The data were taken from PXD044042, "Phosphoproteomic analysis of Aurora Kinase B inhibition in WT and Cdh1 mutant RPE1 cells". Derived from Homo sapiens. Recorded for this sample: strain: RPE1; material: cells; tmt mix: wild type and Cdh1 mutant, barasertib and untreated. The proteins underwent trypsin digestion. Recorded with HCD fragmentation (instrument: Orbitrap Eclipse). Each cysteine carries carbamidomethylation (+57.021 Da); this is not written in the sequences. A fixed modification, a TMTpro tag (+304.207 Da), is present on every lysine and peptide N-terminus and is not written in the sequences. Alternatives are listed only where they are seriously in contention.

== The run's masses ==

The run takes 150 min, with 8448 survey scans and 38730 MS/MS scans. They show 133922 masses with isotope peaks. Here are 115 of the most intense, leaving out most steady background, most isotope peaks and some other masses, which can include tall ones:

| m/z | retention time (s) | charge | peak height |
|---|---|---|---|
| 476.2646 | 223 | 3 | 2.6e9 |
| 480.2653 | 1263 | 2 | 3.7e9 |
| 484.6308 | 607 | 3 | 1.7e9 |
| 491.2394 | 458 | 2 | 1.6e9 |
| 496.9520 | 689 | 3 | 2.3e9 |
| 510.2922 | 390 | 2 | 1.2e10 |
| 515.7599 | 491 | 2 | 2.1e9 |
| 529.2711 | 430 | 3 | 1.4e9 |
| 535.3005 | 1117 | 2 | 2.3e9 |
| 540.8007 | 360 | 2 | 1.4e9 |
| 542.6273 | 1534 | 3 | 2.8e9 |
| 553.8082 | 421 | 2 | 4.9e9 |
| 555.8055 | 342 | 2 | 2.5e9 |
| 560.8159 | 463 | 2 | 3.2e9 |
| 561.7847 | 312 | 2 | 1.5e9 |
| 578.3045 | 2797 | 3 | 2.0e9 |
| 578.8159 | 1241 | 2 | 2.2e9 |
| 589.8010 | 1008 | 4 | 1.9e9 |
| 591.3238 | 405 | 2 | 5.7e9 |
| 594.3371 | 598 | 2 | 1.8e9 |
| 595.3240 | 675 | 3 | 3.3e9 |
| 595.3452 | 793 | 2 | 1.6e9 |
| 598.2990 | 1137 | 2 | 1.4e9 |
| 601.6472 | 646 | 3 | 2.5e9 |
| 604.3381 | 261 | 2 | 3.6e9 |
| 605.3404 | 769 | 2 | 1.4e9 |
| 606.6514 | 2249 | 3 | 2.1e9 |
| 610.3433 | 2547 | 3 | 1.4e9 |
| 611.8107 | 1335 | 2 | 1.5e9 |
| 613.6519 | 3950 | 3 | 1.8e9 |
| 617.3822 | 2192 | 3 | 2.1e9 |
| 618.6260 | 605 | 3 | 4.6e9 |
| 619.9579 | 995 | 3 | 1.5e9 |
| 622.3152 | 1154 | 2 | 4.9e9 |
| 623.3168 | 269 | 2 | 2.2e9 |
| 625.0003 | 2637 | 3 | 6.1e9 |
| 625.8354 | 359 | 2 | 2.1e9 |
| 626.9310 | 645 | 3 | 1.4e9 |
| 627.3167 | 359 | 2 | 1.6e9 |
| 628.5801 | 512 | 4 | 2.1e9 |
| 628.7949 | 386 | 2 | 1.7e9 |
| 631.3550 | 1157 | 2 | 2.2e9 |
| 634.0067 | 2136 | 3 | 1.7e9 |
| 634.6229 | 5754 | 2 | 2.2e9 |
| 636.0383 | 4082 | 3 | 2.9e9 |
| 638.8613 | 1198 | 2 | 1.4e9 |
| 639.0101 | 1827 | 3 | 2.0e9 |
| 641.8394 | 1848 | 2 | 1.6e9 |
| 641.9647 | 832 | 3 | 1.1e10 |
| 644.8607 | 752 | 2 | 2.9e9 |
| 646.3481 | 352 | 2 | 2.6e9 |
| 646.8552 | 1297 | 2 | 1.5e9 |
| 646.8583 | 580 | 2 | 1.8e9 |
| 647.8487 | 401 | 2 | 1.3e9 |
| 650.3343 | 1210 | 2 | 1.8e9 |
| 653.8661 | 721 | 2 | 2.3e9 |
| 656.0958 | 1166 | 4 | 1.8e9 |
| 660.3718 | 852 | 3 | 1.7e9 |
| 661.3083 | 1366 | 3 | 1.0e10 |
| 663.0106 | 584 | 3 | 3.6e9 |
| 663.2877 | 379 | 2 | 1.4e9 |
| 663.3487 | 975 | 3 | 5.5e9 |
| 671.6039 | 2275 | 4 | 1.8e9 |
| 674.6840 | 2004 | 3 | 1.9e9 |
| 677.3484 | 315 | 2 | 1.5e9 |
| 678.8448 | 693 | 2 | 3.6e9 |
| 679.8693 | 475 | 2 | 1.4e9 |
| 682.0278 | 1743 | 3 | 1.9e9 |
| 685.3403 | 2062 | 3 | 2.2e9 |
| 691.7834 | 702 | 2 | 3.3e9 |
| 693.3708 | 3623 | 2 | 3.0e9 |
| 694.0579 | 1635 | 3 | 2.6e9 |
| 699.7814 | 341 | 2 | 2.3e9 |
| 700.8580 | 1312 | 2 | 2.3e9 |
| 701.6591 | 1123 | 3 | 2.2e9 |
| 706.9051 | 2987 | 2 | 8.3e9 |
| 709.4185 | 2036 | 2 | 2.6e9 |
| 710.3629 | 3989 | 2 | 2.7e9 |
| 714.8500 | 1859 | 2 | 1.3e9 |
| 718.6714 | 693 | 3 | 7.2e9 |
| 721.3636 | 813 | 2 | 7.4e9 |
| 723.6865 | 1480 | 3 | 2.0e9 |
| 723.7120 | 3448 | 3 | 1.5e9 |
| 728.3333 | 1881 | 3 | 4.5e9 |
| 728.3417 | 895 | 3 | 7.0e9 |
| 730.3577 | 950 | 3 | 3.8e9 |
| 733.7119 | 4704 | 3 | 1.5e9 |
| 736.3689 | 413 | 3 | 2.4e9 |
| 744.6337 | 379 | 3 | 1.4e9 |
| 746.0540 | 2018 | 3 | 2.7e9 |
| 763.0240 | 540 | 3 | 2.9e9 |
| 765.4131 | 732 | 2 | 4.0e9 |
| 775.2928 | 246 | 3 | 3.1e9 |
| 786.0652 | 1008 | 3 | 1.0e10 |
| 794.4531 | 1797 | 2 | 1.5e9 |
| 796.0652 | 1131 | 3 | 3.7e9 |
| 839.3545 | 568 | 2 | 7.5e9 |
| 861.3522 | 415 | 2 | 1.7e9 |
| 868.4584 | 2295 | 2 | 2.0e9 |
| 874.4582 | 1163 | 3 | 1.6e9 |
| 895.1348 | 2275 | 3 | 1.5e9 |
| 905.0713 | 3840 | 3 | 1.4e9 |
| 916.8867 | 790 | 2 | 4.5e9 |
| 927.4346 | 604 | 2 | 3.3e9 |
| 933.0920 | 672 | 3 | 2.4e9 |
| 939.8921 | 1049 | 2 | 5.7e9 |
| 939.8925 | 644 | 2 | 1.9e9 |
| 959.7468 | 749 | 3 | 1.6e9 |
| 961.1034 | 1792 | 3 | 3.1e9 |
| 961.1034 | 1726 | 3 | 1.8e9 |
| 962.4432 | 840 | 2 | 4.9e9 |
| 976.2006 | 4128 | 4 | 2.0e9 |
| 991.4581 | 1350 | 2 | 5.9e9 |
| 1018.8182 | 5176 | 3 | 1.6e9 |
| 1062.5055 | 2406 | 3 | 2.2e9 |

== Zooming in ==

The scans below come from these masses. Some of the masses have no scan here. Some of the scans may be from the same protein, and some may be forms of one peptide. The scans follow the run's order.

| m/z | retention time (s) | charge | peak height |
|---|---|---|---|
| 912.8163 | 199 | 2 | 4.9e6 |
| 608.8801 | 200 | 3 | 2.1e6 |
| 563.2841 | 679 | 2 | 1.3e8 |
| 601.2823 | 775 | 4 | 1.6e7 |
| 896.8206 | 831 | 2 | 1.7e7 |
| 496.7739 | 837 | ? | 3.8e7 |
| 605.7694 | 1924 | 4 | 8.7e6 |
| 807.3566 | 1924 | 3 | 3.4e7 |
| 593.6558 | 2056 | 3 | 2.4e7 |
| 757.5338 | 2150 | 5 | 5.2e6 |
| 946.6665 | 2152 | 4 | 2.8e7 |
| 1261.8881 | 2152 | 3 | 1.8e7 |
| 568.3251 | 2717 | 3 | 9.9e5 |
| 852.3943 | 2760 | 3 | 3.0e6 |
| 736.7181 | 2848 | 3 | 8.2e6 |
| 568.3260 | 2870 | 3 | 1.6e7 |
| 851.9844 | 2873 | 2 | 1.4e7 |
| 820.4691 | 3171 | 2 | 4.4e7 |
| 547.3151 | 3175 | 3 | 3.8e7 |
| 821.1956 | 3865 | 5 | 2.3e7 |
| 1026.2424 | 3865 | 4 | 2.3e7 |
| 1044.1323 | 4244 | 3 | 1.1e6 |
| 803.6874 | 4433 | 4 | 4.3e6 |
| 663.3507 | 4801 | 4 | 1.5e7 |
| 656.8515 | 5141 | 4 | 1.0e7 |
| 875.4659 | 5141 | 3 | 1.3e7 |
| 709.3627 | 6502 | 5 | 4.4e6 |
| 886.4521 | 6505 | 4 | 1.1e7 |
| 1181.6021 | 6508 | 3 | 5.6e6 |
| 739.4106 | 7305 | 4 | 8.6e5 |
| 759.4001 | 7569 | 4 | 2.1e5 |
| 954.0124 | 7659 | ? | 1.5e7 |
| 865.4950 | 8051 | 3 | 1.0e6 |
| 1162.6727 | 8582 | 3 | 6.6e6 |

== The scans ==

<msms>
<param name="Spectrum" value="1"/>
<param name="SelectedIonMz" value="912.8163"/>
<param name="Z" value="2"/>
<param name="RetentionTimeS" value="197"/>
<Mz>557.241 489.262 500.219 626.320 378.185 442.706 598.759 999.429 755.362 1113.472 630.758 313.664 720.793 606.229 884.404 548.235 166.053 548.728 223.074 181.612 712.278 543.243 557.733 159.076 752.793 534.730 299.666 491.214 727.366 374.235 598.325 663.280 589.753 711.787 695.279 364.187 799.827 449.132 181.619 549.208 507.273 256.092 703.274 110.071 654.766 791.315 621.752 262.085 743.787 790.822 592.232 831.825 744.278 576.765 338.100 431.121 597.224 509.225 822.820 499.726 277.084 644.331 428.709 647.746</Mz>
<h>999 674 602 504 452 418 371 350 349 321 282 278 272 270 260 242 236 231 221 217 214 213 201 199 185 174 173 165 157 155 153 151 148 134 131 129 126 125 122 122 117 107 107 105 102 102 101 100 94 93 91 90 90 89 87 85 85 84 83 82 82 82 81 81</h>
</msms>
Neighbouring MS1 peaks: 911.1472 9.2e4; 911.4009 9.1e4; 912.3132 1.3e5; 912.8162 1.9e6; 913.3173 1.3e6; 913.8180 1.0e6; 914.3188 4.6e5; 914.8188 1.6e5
What it could be: {"S[+79.9663]DHEEDNM[+15.9949]EDGM[+15.9949]": "99%"}
From: Zinc finger E-box-binding homeobox 2 (ZEB2, O60315)
Ion assignments: immonium H = 110.071, y2-CH4SO = 159.076, y1 = 166.053, y2 = 223.074, internal NM[+15.9949] = 262.085, internal M[+15.9949]E = 277.084, y3 = 338.100, y4-H2O = 449.132, b2-H3PO4 = 489.262, b6-H3PO4^2 = 500.219, b6^2 = 549.208, b7-H3PO4^2 = 557.241, b7-H2O^2 = 597.224, b7^2 = 606.229, b3-H3PO4 = 626.320, b8-H3PO4^2 = 630.758, b9-H3PO4^2 = 695.279, b10-H3PO4^2 = 752.793, b4-H3PO4 = 755.362, b5-H3PO4 = 884.404, b6-H3PO4 = 999.429, b7-H3PO4 = 1113.472

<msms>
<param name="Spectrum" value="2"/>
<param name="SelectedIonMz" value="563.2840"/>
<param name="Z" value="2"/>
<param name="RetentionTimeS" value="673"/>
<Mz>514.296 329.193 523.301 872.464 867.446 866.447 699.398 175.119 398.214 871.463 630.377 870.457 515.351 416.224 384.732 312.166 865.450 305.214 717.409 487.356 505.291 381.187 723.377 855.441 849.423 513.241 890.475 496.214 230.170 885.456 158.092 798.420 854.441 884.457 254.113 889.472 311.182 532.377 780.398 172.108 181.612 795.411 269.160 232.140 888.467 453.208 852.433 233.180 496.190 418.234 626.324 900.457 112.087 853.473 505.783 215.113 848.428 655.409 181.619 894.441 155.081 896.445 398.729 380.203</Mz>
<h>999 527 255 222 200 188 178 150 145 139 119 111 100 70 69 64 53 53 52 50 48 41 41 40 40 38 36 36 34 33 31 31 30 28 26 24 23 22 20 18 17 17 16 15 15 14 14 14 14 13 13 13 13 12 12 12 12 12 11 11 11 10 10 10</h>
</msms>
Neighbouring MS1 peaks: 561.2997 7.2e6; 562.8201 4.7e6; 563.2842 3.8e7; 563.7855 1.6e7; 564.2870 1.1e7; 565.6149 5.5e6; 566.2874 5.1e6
What it could be: {"PLDS[+79.9663]PGR": "99%"}
From: Thyroid receptor-interacting protein 11 (TRIP11, Q15643)
Ion assignments: immonium R-NH3 = 112.087, internal PG = 155.081, y1-NH3 = 158.092, y1 = 175.119, y2-NH3 = 215.113, y2 = 232.140, tag ion = 305.214, y3-H2O = 311.182, y3-NH3 = 312.166, y3 = 329.193, y4-H3PO4 = 398.214, a2 = 487.356, y4 = 496.190, y5-H3PO4 = 513.241, p-H3PO4^2 = 514.296, b2 = 515.351, y6-H3PO4 = 626.324, b3 = 630.377, b4-H3PO4 = 699.398, b6-H3PO4 = 853.473

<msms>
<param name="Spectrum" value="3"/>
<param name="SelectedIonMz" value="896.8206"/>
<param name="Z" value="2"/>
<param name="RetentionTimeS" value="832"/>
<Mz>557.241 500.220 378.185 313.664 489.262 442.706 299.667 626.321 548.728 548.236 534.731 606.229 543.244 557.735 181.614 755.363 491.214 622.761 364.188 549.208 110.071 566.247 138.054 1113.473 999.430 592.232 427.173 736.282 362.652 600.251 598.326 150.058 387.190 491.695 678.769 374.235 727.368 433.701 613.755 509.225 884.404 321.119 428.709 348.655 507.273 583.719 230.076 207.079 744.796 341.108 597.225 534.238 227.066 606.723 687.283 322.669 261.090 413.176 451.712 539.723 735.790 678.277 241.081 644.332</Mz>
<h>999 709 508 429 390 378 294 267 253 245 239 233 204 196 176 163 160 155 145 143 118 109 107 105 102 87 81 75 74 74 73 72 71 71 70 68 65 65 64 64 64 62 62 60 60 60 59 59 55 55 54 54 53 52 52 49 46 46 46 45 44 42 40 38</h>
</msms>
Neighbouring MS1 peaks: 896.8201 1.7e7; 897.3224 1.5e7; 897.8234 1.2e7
What it could be: {"S[+79.9663]DHEEDNMEDGM": "99%"}
From: Zinc finger E-box-binding homeobox 2 (ZEB2, O60315)
Ion assignments: immonium H = 110.071, y1 = 150.058, y2 = 207.079, internal DN = 230.076, internal ME = 261.090, b2-H3PO4 = 489.262, b6-H3PO4^2 = 500.220, b6^2 = 549.208, b7-H3PO4^2 = 557.241, b7-H2O^2 = 597.225, b7^2 = 606.229, b8-H3PO4^2 = 622.761, b3-H3PO4 = 626.321, b9-H3PO4^2 = 687.283, b10-H3PO4^2 = 744.796, b4-H3PO4 = 755.363, b5-H3PO4 = 884.404, b6-H3PO4 = 999.430, b7-H3PO4 = 1113.473

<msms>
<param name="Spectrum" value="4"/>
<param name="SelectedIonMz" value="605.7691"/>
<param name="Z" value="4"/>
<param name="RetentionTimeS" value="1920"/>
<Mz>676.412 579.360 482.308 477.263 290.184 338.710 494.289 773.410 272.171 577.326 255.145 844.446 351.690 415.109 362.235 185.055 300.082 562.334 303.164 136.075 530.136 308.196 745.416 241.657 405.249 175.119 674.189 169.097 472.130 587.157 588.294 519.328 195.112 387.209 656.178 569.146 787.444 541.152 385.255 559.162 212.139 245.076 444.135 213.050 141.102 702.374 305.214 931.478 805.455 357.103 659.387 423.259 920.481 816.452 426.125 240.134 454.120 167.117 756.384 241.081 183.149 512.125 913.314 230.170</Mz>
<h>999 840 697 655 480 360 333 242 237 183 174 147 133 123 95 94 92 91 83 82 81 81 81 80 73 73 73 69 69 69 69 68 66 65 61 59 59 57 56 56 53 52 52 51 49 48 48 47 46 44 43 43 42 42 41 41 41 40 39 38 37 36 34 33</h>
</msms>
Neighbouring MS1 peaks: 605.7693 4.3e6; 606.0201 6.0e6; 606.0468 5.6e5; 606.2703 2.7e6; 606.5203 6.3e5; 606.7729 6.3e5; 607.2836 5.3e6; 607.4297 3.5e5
What it could be: {"GDQPAASGDS[+79.9663]DDDEPPPLPR": "90%", "GDQPAAS[+79.9663]GDSDDDEPPPLPR": "10%"}
From: Membrane-associated progesterone receptor component 1 (PGRMC1, O00264)
Ion assignments for the leading candidate: internal PA-CO = 141.102, internal PP-CO = 167.117, internal PA = 169.097, y1 = 175.119, internal PP = 195.112, internal PAA = 240.134, y4^2 = 241.657, internal DE = 245.076, y2-NH3 = 255.145, y2 = 272.171, y5^2 = 290.184, tag ion = 305.214, internal PPL = 308.196, y6^2 = 338.710, b1 = 362.235, y3 = 385.255, internal PPPL = 405.249, b2 = 477.263, y4 = 482.308, y5-NH3 = 562.334, a3 = 577.326, y5 = 579.360, b3-NH3 = 588.294, y6-NH3 = 659.387, y6 = 676.412, b4 = 702.374, a5 = 745.416, b5-NH3 = 756.384, b5 = 773.410, y7-H2O = 787.444, y7 = 805.455, a6 = 816.452, b6 = 844.446, y8 = 920.481, b7 = 931.478

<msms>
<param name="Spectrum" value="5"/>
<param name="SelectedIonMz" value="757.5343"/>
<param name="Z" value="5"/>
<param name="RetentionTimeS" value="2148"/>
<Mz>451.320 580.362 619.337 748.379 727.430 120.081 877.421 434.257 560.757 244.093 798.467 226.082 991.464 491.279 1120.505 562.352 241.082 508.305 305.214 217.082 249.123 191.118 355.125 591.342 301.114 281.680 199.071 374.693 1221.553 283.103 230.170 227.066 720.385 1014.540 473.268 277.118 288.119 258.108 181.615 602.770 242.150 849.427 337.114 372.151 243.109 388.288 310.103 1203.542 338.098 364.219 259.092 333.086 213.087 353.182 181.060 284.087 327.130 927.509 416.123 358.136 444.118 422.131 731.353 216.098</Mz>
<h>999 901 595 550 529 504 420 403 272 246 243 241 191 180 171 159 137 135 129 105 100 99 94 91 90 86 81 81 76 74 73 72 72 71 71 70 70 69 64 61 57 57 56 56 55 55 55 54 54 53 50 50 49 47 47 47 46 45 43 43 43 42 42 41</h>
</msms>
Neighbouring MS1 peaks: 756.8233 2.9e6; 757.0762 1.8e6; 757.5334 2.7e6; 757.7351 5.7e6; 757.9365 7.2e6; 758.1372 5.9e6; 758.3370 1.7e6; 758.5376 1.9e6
What it could be: {"EGQEENETCSGGNENQELQDGCSEAFEK": "99%"}
From: Elongation factor-like GTPase 1 (EFL1, Q7Z2Z2)
Ion assignments: immonium F = 120.081, internal SE-H2O = 199.071, internal EN-CO = 216.098, internal SE = 217.082, internal EN-H2O = 226.082, internal EE-H2O = 241.082, internal LQ = 242.150, internal NQ = 243.109, internal EN = 244.093, internal FE-CO = 249.123, internal QE = 258.108, internal EE = 259.092, internal FE = 277.118, y2-H2O^2 = 281.680, internal GNE-H2O = 283.103, internal SEA = 288.119, internal GNE = 301.114, tag ion = 305.214, internal DGC = 333.086, internal NEN = 358.136, y3^2 = 364.219, internal ENQ = 372.151, b1 = 434.257, y1 = 451.320, b2-H2O = 473.268, b2 = 491.279, y2-H2O = 562.352, y2 = 580.362, a3 = 591.342, b3 = 619.337, a4 = 720.385, y3 = 727.430, b4-NH3 = 731.353, b4 = 748.379, y4 = 798.467, a5 = 849.427, b5 = 877.421, y5 = 927.509, b6 = 991.464, y6 = 1014.540, b7 = 1120.505, b8-H2O = 1203.542, b8 = 1221.553

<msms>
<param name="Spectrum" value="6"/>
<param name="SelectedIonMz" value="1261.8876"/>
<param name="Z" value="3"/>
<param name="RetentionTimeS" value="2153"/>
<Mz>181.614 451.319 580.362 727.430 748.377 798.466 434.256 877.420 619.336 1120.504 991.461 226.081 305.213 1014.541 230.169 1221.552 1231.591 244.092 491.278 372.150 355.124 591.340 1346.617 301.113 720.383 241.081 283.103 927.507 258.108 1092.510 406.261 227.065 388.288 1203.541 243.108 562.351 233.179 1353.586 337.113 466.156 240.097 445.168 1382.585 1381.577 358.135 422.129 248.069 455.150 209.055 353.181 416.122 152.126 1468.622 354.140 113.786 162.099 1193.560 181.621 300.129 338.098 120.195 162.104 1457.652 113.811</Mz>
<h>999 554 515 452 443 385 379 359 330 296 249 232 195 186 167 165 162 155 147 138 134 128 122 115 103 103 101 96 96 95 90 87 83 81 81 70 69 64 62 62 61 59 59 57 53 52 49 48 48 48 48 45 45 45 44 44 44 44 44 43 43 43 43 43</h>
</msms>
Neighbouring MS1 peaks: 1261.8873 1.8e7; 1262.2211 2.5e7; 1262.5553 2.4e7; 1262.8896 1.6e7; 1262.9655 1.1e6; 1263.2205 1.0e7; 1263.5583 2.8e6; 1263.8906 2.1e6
Same neutral mass as scan 5, in a different charge state and at about the same time. Shared peaks include that scan's b7, b8, y1, y2, y3, y4, y5 and y6.
What it could be: {"EGQEENETCSGGNENQELQDGCSEAFEK": "99%"}
From: Elongation factor-like GTPase 1 (EFL1, Q7Z2Z2)
Ion assignments: internal EN-H2O = 226.081, internal QE-H2O = 240.097, internal NQ = 243.108, internal EN = 244.092, internal CS = 248.069, internal QE = 258.108, internal GNE-H2O = 283.103, internal GNE = 301.113, tag ion = 305.213, internal ENQ-H2O = 354.140, internal NEN = 358.135, internal ENQ = 372.150, a1 = 406.261, b1 = 434.256, y1 = 451.319, b2 = 491.278, y2-H2O = 562.351, y2 = 580.362, a3 = 591.340, b3 = 619.336, a4 = 720.383, y3 = 727.430, b4 = 748.377, y4 = 798.466, b5 = 877.420, y5 = 927.507, b6 = 991.461, y6 = 1014.541, a7 = 1092.510, b7 = 1120.504, a8 = 1193.560, b8-H2O = 1203.541, b8 = 1221.552, y8 = 1231.591, y9 = 1346.617, a9 = 1353.586, b9 = 1381.577, b9+i = 1382.585, y10-NH3 = 1457.652, b10 = 1468.622

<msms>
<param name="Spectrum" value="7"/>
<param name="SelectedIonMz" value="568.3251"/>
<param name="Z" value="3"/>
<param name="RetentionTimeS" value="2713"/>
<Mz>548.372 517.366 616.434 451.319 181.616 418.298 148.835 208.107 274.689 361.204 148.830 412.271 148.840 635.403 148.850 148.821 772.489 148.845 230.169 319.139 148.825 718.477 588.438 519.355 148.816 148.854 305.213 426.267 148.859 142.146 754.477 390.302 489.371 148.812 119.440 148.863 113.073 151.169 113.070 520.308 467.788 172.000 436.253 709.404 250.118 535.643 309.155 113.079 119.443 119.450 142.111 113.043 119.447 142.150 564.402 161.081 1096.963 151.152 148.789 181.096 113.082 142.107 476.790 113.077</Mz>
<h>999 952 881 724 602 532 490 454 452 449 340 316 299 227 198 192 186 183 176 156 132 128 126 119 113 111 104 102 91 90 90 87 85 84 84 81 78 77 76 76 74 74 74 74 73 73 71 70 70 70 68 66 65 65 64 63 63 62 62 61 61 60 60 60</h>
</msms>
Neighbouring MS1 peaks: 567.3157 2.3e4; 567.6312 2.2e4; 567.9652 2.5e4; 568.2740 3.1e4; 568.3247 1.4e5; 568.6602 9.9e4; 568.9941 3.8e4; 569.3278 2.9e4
What it could be: {"LVVSS[+79.9663]PTSPK": "80%", "LVVS[+79.9663]SPTSPK": "15%"}
From: Pleckstrin homology domain-containing family M member 1 (PLEKHM1, Q9Y4G2)
Ion assignments for the leading candidate: y2^2 = 274.689, tag ion = 305.213, a1 = 390.302, b1 = 418.298, y1 = 451.319, a2 = 489.371, b2 = 517.366, y2 = 548.372, a3 = 588.438, b3 = 616.434, y3 = 635.403, b5-H3PO4 = 772.489

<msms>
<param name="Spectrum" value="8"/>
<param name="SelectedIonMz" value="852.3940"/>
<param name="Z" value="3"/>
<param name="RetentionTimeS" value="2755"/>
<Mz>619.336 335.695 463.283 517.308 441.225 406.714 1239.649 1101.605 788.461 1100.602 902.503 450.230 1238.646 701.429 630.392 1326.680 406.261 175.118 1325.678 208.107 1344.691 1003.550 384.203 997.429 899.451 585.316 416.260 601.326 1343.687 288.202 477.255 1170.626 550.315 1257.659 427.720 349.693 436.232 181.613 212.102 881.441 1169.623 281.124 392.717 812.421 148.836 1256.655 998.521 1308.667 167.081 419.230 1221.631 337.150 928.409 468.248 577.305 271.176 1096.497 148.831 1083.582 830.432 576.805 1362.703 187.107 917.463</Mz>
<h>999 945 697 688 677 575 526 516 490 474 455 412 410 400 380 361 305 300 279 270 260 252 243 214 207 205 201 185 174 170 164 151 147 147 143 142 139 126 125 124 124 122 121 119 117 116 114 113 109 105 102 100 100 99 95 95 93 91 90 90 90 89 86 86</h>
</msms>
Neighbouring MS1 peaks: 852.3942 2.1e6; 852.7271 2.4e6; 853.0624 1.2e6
What it could be: {"TGSS[+79.9663]PNSVSSS[+79.9663]PTNSAITQLR": "95%"}
From: Zinc finger E-box-binding homeobox 2 (ZEB2, O60315)
Ion assignments: y1 = 175.118, internal SV = 187.107, internal PN = 212.102, y2-NH3 = 271.176, y2 = 288.202, b1 = 406.261, y3 = 416.260, b2 = 463.283, y4 = 517.308, b3 = 550.315, y11-H3PO4^2 = 585.316, b4-H3PO4 = 619.336, y5 = 630.392, y6 = 701.429, y7 = 788.461, b6-H3PO4 = 830.432, y8 = 902.503, b7-H3PO4 = 917.463, b6 = 928.409, b7-H2O = 997.429, y9 = 1003.550, y10-NH3 = 1083.582, b8-H2O = 1096.497, y10 = 1100.602, y10+i = 1101.605, y11-H3PO4 = 1169.623, y11-H3PO4+i = 1170.626, y12-H3PO4 = 1256.655, y12-H3PO4+i = 1257.659, y13-H3PO4 = 1343.687, y13-H3PO4+i = 1344.691

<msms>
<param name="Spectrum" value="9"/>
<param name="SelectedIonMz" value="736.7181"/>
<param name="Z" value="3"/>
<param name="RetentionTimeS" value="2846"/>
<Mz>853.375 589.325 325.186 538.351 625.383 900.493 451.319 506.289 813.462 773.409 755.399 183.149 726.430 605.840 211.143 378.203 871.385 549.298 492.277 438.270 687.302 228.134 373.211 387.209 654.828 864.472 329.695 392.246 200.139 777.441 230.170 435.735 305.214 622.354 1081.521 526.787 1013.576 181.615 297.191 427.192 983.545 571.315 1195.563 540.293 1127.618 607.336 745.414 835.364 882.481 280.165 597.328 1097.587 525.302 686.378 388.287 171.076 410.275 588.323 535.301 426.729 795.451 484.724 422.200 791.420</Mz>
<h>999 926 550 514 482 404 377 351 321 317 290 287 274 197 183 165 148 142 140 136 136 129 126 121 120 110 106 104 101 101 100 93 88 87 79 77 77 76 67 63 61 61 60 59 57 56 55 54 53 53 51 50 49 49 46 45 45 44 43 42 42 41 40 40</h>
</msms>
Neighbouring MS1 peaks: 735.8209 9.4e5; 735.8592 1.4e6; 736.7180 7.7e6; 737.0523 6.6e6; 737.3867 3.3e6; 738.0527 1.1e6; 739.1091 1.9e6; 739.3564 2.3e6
What it could be: {"SNT[+79.9663]PSPLNLSSTSSK": "95%"}
From: Zinc finger E-box-binding homeobox 2 (ZEB2, O60315)
Ion assignments: internal PL-CO = 183.149, internal LN-CO = 200.139, internal PL = 211.143, internal LN = 228.134, tag ion = 305.214, internal PLN = 325.186, b1 = 392.246, internal PLNL = 438.270, y1 = 451.319, b2 = 506.289, internal PLNLS = 525.302, y2 = 538.351, b3-H3PO4 = 589.325, internal PSPLNL = 622.354, y3 = 625.383, b4-H3PO4 = 686.378, b3 = 687.302, y4 = 726.430, b5-H3PO4 = 773.409, y5-H2O = 795.451, y5 = 813.462, b5-H2O = 853.375, b5 = 871.385, y6-H2O = 882.481, y6 = 900.493, b7-H3PO4 = 983.545, y7 = 1013.576, b7 = 1081.521, b8-H3PO4 = 1097.587, y8 = 1127.618, b8 = 1195.563

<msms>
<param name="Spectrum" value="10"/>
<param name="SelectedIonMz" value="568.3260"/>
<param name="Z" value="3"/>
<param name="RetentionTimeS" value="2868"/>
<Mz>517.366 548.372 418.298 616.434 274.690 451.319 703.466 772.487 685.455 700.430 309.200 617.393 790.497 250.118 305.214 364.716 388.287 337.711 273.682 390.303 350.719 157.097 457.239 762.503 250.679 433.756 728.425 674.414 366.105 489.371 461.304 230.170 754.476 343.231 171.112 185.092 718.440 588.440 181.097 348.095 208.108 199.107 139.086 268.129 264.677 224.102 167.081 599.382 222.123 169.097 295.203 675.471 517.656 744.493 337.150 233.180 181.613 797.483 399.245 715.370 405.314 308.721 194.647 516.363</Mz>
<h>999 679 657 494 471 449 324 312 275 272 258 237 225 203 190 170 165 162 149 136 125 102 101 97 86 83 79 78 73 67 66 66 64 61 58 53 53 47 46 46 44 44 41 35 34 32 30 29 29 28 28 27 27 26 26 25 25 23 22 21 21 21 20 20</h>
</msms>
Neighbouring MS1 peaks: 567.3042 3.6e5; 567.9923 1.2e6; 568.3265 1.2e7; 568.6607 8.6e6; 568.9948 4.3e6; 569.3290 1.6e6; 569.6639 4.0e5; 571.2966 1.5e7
What it could be: {"LVVSSPTS[+79.9663]PK": "99%"}
From: Pleckstrin homology domain-containing family M member 1 (PLEKHM1, Q9Y4G2)
Ion assignments: internal SP-CO = 157.097, internal SP-H2O = 167.081, internal PT-CO = 171.112, internal PT-H2O = 181.097, internal SP = 185.092, internal PT = 199.107, y2^2 = 274.690, tag ion = 305.214, y3-H3PO4^2 = 309.200, internal PTS[+79.9663]-H2O = 348.095, internal PTS[+79.9663] = 366.105, a1 = 390.303, b1 = 418.298, y1 = 451.319, y5^2 = 457.239, a2 = 489.371, b2 = 517.366, y2 = 548.372, a3 = 588.440, b3 = 616.434, y3-H3PO4 = 617.393, a4 = 675.471, b4-H2O = 685.455, b4 = 703.466, y3 = 715.370, y4-H3PO4 = 718.440, a5 = 762.503, b5-H2O = 772.487, b5 = 790.497

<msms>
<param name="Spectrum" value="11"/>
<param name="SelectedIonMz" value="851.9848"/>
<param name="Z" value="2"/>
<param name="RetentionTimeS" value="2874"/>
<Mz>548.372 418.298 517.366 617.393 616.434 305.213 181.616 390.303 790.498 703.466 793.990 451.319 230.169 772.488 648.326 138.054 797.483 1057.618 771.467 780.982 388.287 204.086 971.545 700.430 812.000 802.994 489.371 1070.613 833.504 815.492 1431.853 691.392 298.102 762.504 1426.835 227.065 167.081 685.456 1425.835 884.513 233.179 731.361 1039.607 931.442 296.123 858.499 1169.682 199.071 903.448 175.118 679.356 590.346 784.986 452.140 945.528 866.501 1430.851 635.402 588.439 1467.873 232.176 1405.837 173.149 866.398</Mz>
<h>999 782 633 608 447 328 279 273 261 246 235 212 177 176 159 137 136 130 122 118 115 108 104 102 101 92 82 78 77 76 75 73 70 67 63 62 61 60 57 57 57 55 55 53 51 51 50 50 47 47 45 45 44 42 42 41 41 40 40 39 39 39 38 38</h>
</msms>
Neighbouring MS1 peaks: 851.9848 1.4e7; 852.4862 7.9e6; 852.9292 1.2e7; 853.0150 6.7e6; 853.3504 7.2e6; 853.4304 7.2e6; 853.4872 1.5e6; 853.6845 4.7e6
The same neutral mass as scan 10, at another charge and at about the same time. A modification may sit on another residue here, which would move the fragments between the two sites. Recurring here: that scan's b1, b2, b3, b4, y1 and y2.
What it could be: {"LVVSS[+79.9663]PTSPK": "55%", "LVVSSPTS[+79.9663]PK": "30%", "LVVSSPT[+79.9663]SPK": "15%"}
From: Pleckstrin homology domain-containing family M member 1 (PLEKHM1, Q9Y4G2)
Ion assignments for the leading candidate: tag ion = 305.213, a1 = 390.303, b1 = 418.298, y1 = 451.319, a2 = 489.371, b2 = 517.366, y2 = 548.372, a3 = 588.439, b3 = 616.434, y3-H2O = 617.393, y3 = 635.402, b4-H2O = 685.456, b4 = 703.466, b5-H3PO4 = 772.488, p-H3PO4^2 = 802.994, y5-H2O = 815.492, y5 = 833.504, b8-H3PO4 = 1057.618

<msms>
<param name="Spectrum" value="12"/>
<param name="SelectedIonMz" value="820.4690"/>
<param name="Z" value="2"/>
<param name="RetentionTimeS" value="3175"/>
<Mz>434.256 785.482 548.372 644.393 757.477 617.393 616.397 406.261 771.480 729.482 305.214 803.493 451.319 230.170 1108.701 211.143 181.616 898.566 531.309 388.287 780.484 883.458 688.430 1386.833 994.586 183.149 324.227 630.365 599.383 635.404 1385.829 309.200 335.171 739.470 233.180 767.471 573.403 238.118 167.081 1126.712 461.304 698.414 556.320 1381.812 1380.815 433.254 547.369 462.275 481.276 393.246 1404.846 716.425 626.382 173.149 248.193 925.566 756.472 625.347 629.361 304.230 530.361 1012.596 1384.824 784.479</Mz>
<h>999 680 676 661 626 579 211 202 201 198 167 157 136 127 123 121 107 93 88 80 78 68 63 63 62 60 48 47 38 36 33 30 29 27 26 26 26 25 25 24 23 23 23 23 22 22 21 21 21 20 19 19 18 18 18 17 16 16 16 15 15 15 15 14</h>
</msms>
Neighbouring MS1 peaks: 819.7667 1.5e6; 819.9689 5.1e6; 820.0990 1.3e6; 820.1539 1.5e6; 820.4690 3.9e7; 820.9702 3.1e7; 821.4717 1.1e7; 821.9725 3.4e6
What it could be: {"EPLIPAS[+79.9663]PK": "99%"}
From: FH1/FH2 domain-containing protein 1 (FHOD1, Q9Y613)
Ion assignments: internal PL-CO = 183.149, internal PL = 211.143, tag ion = 305.214, internal PLI = 324.227, y5-H3PO4^2 = 393.246, a1 = 406.261, b1 = 434.256, y1 = 451.319, y2-H2O = 530.361, b2 = 531.309, y2 = 548.372, a3 = 616.397, y3-H3PO4 = 617.393, b3-H2O = 626.382, b3 = 644.393, y4-H3PO4 = 688.430, a4 = 729.482, b4-H2O = 739.470, b4 = 757.477, p-H3PO4^2 = 771.480, y5-H3PO4 = 785.482, y5 = 883.458, y6-H3PO4 = 898.566, b6 = 925.566, b7-H3PO4 = 994.586, y8-H3PO4 = 1108.701

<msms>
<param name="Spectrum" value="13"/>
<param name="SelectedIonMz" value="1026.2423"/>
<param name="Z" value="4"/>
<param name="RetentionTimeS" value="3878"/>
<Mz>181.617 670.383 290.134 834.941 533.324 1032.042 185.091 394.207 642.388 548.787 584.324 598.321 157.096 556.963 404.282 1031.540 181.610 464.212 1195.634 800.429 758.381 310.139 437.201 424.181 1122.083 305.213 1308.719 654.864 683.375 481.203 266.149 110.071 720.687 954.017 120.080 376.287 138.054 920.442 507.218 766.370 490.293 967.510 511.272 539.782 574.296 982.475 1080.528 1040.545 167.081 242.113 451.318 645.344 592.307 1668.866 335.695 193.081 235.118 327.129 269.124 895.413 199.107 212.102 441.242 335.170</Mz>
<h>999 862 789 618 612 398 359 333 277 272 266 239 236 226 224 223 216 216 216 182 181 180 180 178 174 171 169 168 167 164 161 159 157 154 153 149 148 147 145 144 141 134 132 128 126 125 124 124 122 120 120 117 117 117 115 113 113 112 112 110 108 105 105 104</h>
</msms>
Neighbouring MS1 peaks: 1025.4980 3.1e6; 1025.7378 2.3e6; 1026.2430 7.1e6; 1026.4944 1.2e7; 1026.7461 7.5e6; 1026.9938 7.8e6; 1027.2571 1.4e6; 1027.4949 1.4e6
What it could be: {"VEHPNGTGVLGPHS[+79.9663]PPAQPTPGPPDNTLQETGTFPSS": "90%"}
From: tRNA (uracil-5-)-methyltransferase homolog A (TRMT2A, Q8IZ69)
Ion assignments: immonium H = 110.071, immonium F = 120.080, internal GV = 157.096, internal PS-H2O = 167.081, internal PS = 185.091, y2 = 193.081, internal PT = 199.107, internal PN = 212.102, internal HP = 235.118, internal PPA = 266.149, internal PNG = 269.124, y3 = 290.134, tag ion = 305.213, internal PPD = 310.139, internal PDN = 327.129, b3^2 = 335.695, a1 = 376.287, internal PPAQ = 394.207, b1 = 404.282, internal PPDN = 424.181, y4 = 437.201, b5^2 = 441.242, internal PGPPD = 464.212, b7-H2O^2 = 511.272, b2 = 533.324, b8-H2O^2 = 539.782, b8^2 = 548.787, internal PPAQPT = 592.307, b9^2 = 598.321, a3 = 642.388, b10^2 = 654.864, b3 = 670.383, b11^2 = 683.375, b18^3 = 720.687, b13^2 = 800.429, b14-H3PO4^2 = 834.941, b17-H3PO4^2 = 967.510, b18-H3PO4^2 = 1031.540, b18-H3PO4^2+i = 1032.042, b18^2 = 1080.528, b9 = 1195.634, b10 = 1308.719, b14-H3PO4 = 1668.866

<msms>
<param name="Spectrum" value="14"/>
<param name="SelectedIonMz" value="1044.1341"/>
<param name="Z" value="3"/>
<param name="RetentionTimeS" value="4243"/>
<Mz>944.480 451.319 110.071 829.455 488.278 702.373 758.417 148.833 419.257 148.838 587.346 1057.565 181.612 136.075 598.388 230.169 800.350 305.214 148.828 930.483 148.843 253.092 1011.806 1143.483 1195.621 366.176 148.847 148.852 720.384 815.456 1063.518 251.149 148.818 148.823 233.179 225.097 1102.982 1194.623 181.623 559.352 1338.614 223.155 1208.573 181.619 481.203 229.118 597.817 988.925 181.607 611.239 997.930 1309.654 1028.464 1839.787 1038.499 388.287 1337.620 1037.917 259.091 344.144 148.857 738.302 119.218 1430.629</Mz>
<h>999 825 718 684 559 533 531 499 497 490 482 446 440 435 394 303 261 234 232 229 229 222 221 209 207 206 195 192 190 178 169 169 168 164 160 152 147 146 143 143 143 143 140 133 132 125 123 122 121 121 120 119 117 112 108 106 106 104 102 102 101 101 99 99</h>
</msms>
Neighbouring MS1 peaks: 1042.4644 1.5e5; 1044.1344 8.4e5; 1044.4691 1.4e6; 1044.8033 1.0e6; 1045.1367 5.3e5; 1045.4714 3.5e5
What it could be: {"NS[+79.9663]VDLDDYEEEQDHLDACFK": "99%"}
From: Lysine-specific demethylase PHF2 (PHF2, O75151)
Ion assignments: immonium H = 110.071, immonium Y = 136.075, internal HL-CO = 223.155, internal DH-CO = 225.097, internal DL = 229.118, internal HL = 251.149, internal DH = 253.092, internal EE = 259.091, tag ion = 305.214, internal DLD = 344.144, internal DHL = 366.176, b1 = 419.257, y1 = 451.319, internal DHLD = 481.203, b2-H3PO4 = 488.278, b3-H3PO4 = 587.346, y7^2 = 597.817, y2 = 598.388, b4-H3PO4 = 702.373, y3 = 758.417, b4 = 800.350, b5-H3PO4 = 815.456, y4 = 829.455, b6-H3PO4 = 930.483, y5 = 944.480, b6 = 1028.464, y6 = 1057.565, b7 = 1143.483, y7 = 1194.623, y7+i = 1195.621, b8-H3PO4 = 1208.573, y8 = 1309.654, b9-H3PO4 = 1337.620, b9-H3PO4+i = 1338.614

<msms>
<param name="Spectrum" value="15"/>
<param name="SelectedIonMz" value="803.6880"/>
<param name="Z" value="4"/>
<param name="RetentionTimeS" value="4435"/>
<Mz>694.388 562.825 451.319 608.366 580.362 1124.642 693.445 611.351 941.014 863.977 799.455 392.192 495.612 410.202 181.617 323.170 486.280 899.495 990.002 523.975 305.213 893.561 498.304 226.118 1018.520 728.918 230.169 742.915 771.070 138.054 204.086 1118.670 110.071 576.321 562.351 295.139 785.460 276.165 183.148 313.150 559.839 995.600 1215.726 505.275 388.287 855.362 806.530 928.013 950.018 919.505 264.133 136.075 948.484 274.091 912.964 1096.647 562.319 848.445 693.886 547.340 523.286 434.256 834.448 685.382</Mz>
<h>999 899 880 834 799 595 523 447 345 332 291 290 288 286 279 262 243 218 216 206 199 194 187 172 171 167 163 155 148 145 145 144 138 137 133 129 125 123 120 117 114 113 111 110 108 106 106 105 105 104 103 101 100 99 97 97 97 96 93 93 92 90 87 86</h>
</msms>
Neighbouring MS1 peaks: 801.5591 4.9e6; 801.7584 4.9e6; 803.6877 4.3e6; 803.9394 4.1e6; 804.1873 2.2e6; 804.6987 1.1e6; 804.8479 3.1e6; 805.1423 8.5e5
What it could be: {"EKEEPPS[+79.9663]PIEATPPQSLLEK": "99%"}
From: Lysine-specific demethylase PHF2 (PHF2, O75151)
Ion assignments: internal PQ = 226.118, internal PQS-H2O = 295.139, tag ion = 305.213, internal PQS = 313.150, internal PPQ = 323.170, internal PPQS = 410.202, b1 = 434.256, y1 = 451.319, b3^2 = 498.304, internal PPQSL = 523.286, y7^2 = 559.839, y2-H2O = 562.351, b4^2 = 562.825, y2 = 580.362, y8^2 = 608.366, b5^2 = 611.351, y3 = 693.445, b7-H3PO4^2 = 694.388, b8-H3PO4^2 = 742.915, b9-H3PO4^2 = 799.455, y4 = 806.530, b9^2 = 848.445, b10-H3PO4^2 = 863.977, y5 = 893.561, b11-H3PO4^2 = 899.495, b10^2 = 912.964, b11^2 = 948.484, b12-H3PO4^2 = 950.018, b12-H2O^2 = 990.002, b3 = 995.600, a4 = 1096.647, y7 = 1118.670, b4 = 1124.642, y8 = 1215.726

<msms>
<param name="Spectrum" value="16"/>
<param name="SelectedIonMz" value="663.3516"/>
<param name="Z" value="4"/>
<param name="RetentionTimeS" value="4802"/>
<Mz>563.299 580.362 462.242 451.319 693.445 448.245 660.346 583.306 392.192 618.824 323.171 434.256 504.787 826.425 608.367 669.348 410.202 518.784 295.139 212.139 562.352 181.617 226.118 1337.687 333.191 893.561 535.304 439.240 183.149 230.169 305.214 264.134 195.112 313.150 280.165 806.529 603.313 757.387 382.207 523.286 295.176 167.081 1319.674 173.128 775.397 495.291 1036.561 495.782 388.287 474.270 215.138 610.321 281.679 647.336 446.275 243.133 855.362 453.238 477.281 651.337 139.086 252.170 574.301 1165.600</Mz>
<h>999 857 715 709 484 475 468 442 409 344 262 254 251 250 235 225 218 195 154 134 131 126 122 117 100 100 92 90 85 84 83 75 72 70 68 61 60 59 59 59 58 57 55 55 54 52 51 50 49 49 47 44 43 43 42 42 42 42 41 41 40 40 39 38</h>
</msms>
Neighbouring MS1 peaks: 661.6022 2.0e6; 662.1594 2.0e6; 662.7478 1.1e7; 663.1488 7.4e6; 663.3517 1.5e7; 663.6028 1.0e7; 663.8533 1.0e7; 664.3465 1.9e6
Against scan 15, the neutral mass is about 561.35 Da lighter. Shared peaks include that scan's b1, y1, y2, y3, y4, y5 and y8^2. Shifted by that mass: that scan's b4 to 563.299 (b2 here).
What it could be: {"EEPPS[+79.9663]PIEATPPQSLLEK": "99%"}
From: Lysine-specific demethylase PHF2 (PHF2, O75151)
Ion assignments: internal PP = 195.112, internal IE-CO = 215.138, internal PQ = 226.118, internal IE = 243.133, y2-H2O^2 = 281.679, internal PQS-H2O = 295.139, tag ion = 305.214, internal PQS = 313.150, internal PPQ = 323.171, internal PPQS = 410.202, b1 = 434.256, y1 = 451.319, internal PPQSL = 523.286, a2 = 535.304, y2-H2O = 562.352, b2 = 563.299, y2 = 580.362, y8^2 = 608.367, b3 = 660.346, y3 = 693.445, y4 = 806.529, b5-H3PO4 = 826.425, y5 = 893.561, b7-H3PO4 = 1036.561, b8-H3PO4 = 1165.600, b10-H3PO4 = 1337.687

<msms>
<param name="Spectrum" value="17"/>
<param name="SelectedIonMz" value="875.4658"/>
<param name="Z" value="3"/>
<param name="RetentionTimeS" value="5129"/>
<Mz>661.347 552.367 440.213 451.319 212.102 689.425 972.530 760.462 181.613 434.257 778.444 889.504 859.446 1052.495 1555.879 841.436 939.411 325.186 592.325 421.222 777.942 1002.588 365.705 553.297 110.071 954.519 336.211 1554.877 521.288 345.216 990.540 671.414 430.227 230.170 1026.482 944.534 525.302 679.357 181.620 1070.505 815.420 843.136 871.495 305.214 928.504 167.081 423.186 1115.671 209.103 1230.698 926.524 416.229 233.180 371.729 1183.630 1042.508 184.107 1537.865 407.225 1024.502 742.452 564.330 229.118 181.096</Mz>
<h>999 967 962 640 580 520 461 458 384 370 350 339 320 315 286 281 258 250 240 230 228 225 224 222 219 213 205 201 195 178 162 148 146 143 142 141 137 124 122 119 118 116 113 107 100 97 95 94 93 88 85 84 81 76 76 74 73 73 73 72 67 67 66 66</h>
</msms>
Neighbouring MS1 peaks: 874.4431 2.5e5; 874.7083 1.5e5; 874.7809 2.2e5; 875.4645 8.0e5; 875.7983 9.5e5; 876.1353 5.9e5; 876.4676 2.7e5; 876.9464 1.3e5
What it could be: {"ESAS[+79.9663]PTIPNLDLLEAHTK": "85%", "ESASPT[+79.9663]IPNLDLLEAHTK": "15%"}
From: Lysine-specific demethylase PHF2 (PHF2, O75151)
Ion assignments for the leading candidate: immonium H = 110.071, internal PN-CO = 184.107, internal AH = 209.103, internal PN = 212.102, internal LD = 229.118, tag ion = 305.214, internal IPN = 325.186, y3-H2O^2 = 336.211, y3^2 = 345.216, y4-H2O^2 = 371.729, b1 = 434.257, internal PNLD = 440.213, y1 = 451.319, b2 = 521.288, y2 = 552.367, internal PNLDL = 553.297, a3 = 564.330, b3 = 592.325, b4-H3PO4 = 661.347, y3-H2O = 671.414, y3 = 689.425, y4-H2O = 742.452, y4 = 760.462, y11^2 = 777.942, y11^2+i = 778.444, b6-H3PO4 = 859.446, y5-H2O = 871.495, y5 = 889.504, b6-H2O = 939.411, b7-H3PO4 = 972.530, y6 = 1002.588, a7 = 1042.508, b7-H2O = 1052.495, b7 = 1070.505, y7 = 1115.671, b9-H3PO4 = 1183.630, y8 = 1230.698, y11-NH3 = 1537.865, y11 = 1554.877, y11+i = 1555.879

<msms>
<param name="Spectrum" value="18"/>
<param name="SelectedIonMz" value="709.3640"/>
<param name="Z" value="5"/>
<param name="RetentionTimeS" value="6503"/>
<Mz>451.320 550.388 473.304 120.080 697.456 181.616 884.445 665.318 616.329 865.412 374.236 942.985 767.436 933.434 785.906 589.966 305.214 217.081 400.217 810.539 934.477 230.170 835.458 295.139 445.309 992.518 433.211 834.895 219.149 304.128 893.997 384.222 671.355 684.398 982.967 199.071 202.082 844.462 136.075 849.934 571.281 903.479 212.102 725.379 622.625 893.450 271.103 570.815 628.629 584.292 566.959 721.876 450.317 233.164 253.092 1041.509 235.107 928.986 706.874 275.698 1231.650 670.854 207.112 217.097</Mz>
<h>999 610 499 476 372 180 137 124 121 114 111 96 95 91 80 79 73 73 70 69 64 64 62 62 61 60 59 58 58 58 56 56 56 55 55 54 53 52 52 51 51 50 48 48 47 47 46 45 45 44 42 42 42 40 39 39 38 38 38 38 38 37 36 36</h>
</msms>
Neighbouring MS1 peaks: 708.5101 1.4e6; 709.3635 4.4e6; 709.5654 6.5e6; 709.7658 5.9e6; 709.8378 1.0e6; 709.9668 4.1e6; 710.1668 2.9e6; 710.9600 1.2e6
What it could be: {"S[+79.9663]VPNT[+79.9663]PLRPNQQSVVNSSFSELFVK": "99%"}
From: Thyroid receptor-interacting protein 11 (TRIP11, Q15643)
Ion assignments: immonium F = 120.080, internal SE-H2O = 199.071, internal NS = 202.082, internal SF-CO = 207.112, internal PN = 212.102, internal SE = 217.081, internal SF-H2O = 217.097, internal SF = 235.107, y2^2 = 275.698, tag ion = 305.214, internal SVVN = 400.217, y1 = 451.320, b2-H3PO4 = 473.304, y2 = 550.388, b2 = 571.281, b8-H3PO4^2 = 616.329, b8^2 = 665.318, b4-H3PO4 = 684.398, y3 = 697.456, b10-H3PO4^2 = 721.876, b11-H3PO4^2 = 785.906, y4 = 810.539, b11^2 = 834.895, b12-H3PO4^2 = 849.934, b5-H3PO4 = 865.412, b13-H3PO4^2 = 893.450, b13-H2O^2 = 933.434, b14-H3PO4^2 = 942.985, b14-H2O^2 = 982.967, b15-H3PO4^2 = 992.518, b15^2 = 1041.509, b8-H3PO4 = 1231.650

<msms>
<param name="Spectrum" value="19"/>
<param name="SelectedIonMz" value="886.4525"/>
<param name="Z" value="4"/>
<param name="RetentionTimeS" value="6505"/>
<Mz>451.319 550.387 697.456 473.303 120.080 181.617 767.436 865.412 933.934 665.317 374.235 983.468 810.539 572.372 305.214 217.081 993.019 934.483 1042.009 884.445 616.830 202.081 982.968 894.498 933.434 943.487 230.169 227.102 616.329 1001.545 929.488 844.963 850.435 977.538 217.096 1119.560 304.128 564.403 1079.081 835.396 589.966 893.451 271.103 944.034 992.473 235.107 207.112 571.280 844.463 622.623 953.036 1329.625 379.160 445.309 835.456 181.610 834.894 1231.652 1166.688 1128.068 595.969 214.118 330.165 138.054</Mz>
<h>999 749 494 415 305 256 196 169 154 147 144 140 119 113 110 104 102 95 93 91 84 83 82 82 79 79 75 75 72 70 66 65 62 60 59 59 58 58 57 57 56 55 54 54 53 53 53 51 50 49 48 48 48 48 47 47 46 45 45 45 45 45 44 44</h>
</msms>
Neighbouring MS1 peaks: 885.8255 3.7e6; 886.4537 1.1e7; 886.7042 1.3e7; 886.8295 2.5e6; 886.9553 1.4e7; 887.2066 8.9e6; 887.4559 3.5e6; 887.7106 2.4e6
Same neutral mass as scan 18, in a different charge state and at about the same time. Shared peaks include scan 18's b2, b8^2, b11^2, y1, y2, y3 and y4.
What it could be: {"S[+79.9663]VPNT[+79.9663]PLRPNQQSVVNSSFSELFVK": "90%"}
From: Thyroid receptor-interacting protein 11 (TRIP11, Q15643)
Ion assignments: immonium F = 120.080, internal NS = 202.081, internal SF-CO = 207.112, internal VN = 214.118, internal SE = 217.081, internal SF-H2O = 217.096, internal SF = 235.107, tag ion = 305.214, internal SEL = 330.165, y1 = 451.319, b2-H3PO4 = 473.303, y2 = 550.387, b2 = 571.280, b8-H3PO4^2 = 616.329, b8-H3PO4^2+i = 616.830, b8^2 = 665.317, y3 = 697.456, y4 = 810.539, b11^2 = 834.894, b11^2+i = 835.396, b5-H3PO4 = 865.412, b13-H3PO4^2 = 893.451, b13-H2O^2 = 933.434, b13-NH3^2 = 933.934, b14-H2O^2 = 982.968, b14-NH3^2 = 983.468, b8-H3PO4 = 1231.652, b8 = 1329.625

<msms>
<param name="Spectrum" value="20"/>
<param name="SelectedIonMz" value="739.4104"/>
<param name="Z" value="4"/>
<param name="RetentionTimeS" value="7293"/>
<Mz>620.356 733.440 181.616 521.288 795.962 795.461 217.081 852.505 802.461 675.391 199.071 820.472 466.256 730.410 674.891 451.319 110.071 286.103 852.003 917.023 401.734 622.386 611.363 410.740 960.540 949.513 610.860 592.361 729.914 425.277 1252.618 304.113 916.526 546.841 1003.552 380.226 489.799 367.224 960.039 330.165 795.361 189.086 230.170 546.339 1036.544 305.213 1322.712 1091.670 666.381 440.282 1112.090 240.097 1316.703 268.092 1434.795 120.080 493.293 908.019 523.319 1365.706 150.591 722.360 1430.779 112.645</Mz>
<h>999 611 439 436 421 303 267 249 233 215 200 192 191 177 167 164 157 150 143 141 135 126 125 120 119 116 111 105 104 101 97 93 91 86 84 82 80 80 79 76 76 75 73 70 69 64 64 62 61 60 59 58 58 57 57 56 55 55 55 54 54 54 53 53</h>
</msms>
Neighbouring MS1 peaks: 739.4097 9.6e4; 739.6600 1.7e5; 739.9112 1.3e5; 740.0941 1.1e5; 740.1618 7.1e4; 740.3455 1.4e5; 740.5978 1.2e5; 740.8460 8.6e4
What it could be: {"SEVLSESSELLQQELEELRK": "99%"}
From: Thyroid receptor-interacting protein 11 (TRIP11, Q15643)
Ion assignments: internal SE-CO = 189.086, internal SE-H2O = 199.071, internal SE = 217.081, internal SES-H2O = 286.103, internal SES = 304.113, tag ion = 305.213, internal LSE = 330.165, y4^2 = 425.277, y1 = 451.319, y5^2 = 489.799, a2 = 493.293, b2 = 521.288, y6^2 = 546.339, y6^2+i = 546.841, a3 = 592.361, y7^2 = 610.860, y7^2+i = 611.363, b3 = 620.356, y8-NH3^2 = 666.381, y8^2 = 674.891, y8^2+i = 675.391, y9-H2O^2 = 729.914, y9-NH3^2 = 730.410, b4 = 733.440, y10^2 = 795.461, y10^2+i = 795.962, b5-H2O = 802.461, b5 = 820.472, y11^2 = 852.003, y11^2+i = 852.505, y12-NH3^2 = 908.019, y12^2 = 916.526, y12^2+i = 917.023, b6 = 949.513, y13^2 = 960.039, y13^2+i = 960.540, y14^2 = 1003.552, b7 = 1036.544, y6 = 1091.670, b9 = 1252.618, b10 = 1365.706

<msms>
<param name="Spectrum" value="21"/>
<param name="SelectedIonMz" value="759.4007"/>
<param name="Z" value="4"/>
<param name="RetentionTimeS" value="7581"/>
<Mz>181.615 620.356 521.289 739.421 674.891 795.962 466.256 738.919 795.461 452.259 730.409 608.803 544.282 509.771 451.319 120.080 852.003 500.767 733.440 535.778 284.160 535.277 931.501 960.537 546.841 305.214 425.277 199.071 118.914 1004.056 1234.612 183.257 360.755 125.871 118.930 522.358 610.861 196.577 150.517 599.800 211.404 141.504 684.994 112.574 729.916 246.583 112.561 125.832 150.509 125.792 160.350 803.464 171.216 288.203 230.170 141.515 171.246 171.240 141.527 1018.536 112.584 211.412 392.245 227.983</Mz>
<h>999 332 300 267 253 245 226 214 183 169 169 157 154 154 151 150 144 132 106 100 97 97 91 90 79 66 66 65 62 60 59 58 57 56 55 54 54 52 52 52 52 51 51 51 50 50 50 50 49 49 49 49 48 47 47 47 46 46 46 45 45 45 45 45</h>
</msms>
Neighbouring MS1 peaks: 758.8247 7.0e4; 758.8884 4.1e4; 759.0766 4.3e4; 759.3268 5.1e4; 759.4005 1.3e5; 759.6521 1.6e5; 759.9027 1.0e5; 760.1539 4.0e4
Relative to scan 20, the neutral mass is about 79.96 Da heavier. The peaks in common include scan 20's b3, b4, y1, y4^2, y7^2, y8^2, y10^2 and y11^2.
What it could be: {"SEVLS[+79.9663]ESSELLQQELEELRK": "90%", "SEVLSES[+79.9663]SELLQQELEELRK": "10%"}
From: Thyroid receptor-interacting protein 11 (TRIP11, Q15643)
Ion assignments for the leading candidate: tag ion = 305.214, y3^2 = 360.755, b1 = 392.245, y4^2 = 425.277, y1 = 451.319, b2 = 521.289, y7^2 = 610.861, b3 = 620.356, y8^2 = 674.891, y9-H2O^2 = 729.916, y9-NH3^2 = 730.409, b4 = 733.440, y9^2 = 738.919, y9^2+i = 739.421, y10^2 = 795.461, y10^2+i = 795.962, y11^2 = 852.003, b6-H3PO4 = 931.501, b7-H3PO4 = 1018.536, b9-H3PO4 = 1234.612

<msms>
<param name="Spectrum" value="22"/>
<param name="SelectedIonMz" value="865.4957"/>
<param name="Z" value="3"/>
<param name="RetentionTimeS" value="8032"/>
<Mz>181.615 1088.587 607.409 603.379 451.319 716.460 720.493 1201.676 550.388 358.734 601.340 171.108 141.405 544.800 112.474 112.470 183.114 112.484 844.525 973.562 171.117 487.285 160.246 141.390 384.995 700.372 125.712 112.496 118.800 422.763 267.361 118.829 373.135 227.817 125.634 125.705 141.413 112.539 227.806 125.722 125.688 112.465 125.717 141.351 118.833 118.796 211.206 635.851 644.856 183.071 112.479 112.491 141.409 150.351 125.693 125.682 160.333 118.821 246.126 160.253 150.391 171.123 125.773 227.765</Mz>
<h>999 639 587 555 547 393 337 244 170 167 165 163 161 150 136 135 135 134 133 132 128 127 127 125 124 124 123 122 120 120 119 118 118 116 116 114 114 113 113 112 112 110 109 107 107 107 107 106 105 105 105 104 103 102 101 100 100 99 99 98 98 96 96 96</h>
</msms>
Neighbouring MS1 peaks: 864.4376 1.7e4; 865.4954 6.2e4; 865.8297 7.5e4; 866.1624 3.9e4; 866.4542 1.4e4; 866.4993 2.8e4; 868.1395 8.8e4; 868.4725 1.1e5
What it could be: {"AGGILQEDISEACLILGVK": "99%"}
From: Alpha-aminoadipic semialdehyde synthase, mitochondrial (AASS, Q9UDR5)
Ion assignments: internal QED = 373.135, y1 = 451.319, y2 = 550.388, b4 = 603.379, y3 = 607.409, b5 = 716.460, y4 = 720.493, b6 = 844.525, b7 = 973.562, b8 = 1088.587, b9 = 1201.676

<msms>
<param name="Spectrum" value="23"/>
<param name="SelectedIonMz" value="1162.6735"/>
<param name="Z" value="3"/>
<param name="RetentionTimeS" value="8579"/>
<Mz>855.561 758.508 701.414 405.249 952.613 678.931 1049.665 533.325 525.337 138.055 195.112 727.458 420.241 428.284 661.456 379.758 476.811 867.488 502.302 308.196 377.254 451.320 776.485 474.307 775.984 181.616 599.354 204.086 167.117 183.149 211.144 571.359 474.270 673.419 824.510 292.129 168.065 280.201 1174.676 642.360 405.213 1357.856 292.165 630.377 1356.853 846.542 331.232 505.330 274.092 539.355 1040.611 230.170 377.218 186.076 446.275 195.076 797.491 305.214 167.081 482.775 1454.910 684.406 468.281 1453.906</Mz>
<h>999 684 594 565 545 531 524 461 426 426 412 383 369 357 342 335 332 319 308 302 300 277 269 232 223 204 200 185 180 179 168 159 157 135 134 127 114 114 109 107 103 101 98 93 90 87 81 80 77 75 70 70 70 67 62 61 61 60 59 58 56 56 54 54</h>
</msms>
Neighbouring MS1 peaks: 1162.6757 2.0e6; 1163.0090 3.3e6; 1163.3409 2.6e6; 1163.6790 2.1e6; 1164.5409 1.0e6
What it could be: {"DIPAPS[+79.9663]PPLPLLSGVPPPPPLPPPPPIK": "99%"}
From: FH1/FH2 domain-containing protein 1 (FHOD1, Q9Y613)
Ion assignments: internal PP-CO = 167.117, internal IP-CO = 183.149, internal PP = 195.112, internal IP = 211.144, internal PPP = 292.165, tag ion = 305.214, internal PPL = 308.196, y3^2 = 331.232, y4^2 = 379.758, internal PPLP = 405.249, b1 = 420.241, y5^2 = 428.284, y1 = 451.320, internal PLLSG = 468.281, y6^2 = 476.811, internal PPPPL = 502.302, a2 = 505.330, y7^2 = 525.337, b2 = 533.325, internal PPPPPL = 599.354, b3 = 630.377, y3 = 661.456, a4 = 673.419, y10^2 = 678.931, b4 = 701.414, y11^2 = 727.458, y4 = 758.508, y12^2 = 775.984, y12^2+i = 776.485, y13^2 = 824.510, y5 = 855.561, b6-H3PO4 = 867.488, y6 = 952.613, y7 = 1049.665, b9-H3PO4 = 1174.676, y10 = 1356.853, y10+i = 1357.856, y11 = 1453.906, y11+i = 1454.910

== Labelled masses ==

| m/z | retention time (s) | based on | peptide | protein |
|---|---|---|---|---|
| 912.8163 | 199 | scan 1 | S[+79.9663]DHEEDNM[+15.9949]EDGM[+15.9949] | ZEB2 |
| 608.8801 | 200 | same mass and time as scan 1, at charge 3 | S[+79.9663]DHEEDNM[+15.9949]EDGM[+15.9949] | ZEB2 |
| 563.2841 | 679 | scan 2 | PLDS[+79.9663]PGR | TRIP11 |
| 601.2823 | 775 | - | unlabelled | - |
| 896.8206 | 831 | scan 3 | S[+79.9663]DHEEDNMEDGM | ZEB2 |
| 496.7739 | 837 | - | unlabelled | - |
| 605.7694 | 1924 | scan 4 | GDQPAASGDS[+79.9663]DDDEPPPLPR (site uncertain) | PGRMC1 |
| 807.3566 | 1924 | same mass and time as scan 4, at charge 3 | GDQPAASGDS[+79.9663]DDDEPPPLPR (site uncertain) | PGRMC1 |
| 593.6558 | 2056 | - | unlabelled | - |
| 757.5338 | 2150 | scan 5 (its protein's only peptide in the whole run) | EGQEENETCSGGNENQELQDGCSEAFEK | EFL1 (rests on one peptide) |
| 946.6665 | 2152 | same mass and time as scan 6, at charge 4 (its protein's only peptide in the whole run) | EGQEENETCSGGNENQELQDGCSEAFEK | EFL1 (rests on one peptide) |
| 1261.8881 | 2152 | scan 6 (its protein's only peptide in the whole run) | EGQEENETCSGGNENQELQDGCSEAFEK | EFL1 (rests on one peptide) |
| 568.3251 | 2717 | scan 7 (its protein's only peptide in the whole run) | LVVSS[+79.9663]PTSPK (site uncertain) | PLEKHM1 (rests on one peptide) |
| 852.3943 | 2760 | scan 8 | TGSS[+79.9663]PNSVSSS[+79.9663]PTNSAITQLR | ZEB2 |
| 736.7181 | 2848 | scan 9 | SNT[+79.9663]PSPLNLSSTSSK | ZEB2 |
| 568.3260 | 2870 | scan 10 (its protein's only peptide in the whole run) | LVVSSPTS[+79.9663]PK | PLEKHM1 (rests on one peptide) |
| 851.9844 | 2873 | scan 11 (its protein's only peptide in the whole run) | LVVSS[+79.9663]PTSPK (site uncertain) | PLEKHM1 (rests on one peptide) |
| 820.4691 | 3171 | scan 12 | EPLIPAS[+79.9663]PK | FHOD1 |
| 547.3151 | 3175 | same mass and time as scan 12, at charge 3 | EPLIPAS[+79.9663]PK | FHOD1 |
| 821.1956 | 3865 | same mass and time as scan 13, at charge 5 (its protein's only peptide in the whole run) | VEHPNGTGVLGPHS[+79.9663]PPAQPTPGPPDNTLQETGTFPSS | TRMT2A (rests on one peptide) |
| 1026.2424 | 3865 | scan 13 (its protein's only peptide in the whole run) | VEHPNGTGVLGPHS[+79.9663]PPAQPTPGPPDNTLQETGTFPSS | TRMT2A (rests on one peptide) |
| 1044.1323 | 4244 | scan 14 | NS[+79.9663]VDLDDYEEEQDHLDACFK | PHF2 |
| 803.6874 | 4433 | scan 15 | EKEEPPS[+79.9663]PIEATPPQSLLEK | PHF2 |
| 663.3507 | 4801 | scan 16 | EEPPS[+79.9663]PIEATPPQSLLEK | PHF2 |
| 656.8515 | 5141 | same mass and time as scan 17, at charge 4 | ESAS[+79.9663]PTIPNLDLLEAHTK (site uncertain) | PHF2 |
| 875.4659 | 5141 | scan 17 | ESAS[+79.9663]PTIPNLDLLEAHTK (site uncertain) | PHF2 |
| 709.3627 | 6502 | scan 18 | S[+79.9663]VPNT[+79.9663]PLRPNQQSVVNSSFSELFVK | TRIP11 |
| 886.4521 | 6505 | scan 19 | S[+79.9663]VPNT[+79.9663]PLRPNQQSVVNSSFSELFVK | TRIP11 |
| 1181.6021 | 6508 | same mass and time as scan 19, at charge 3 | S[+79.9663]VPNT[+79.9663]PLRPNQQSVVNSSFSELFVK | TRIP11 |
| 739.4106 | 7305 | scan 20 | SEVLSESSELLQQELEELRK | TRIP11 |
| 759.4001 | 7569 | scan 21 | SEVLS[+79.9663]ESSELLQQELEELRK (site uncertain) | TRIP11 |
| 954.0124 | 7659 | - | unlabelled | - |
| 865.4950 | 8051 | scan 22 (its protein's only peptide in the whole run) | AGGILQEDISEACLILGVK | AASS (rests on one peptide) |
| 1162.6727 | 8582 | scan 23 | DIPAPS[+79.9663]PPLPLLSGVPPPPPLPPPPPIK | FHOD1 |

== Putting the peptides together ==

- Scans 1, 3, 8 and 9: 3 peptides of Zinc finger E-box-binding homeobox 2 (ZEB2, O60315). These scans cover residues 350-370, 780-794 and 1203-1214 of its 1214 residues.
- Scans 2, 18, 19, 20 and 21: 3 peptides of Thyroid receptor-interacting protein 11 (TRIP11, Q15643). These scans cover residues 1335-1354, 1842-1866 and 1888-1894 of its 1979 residues.
- Scans 12 and 23: 2 peptides of FH1/FH2 domain-containing protein 1 (FHOD1, Q9Y613). These scans cover residues 517-525 and 568-595 of its 1164 residues.
- Scans 14, 15, 16 and 17: 4 peptides of Lysine-specific demethylase PHF2 (PHF2, O75151). These scans cover residues 468-487, 536-553 and 852-871 of its 1096 residues.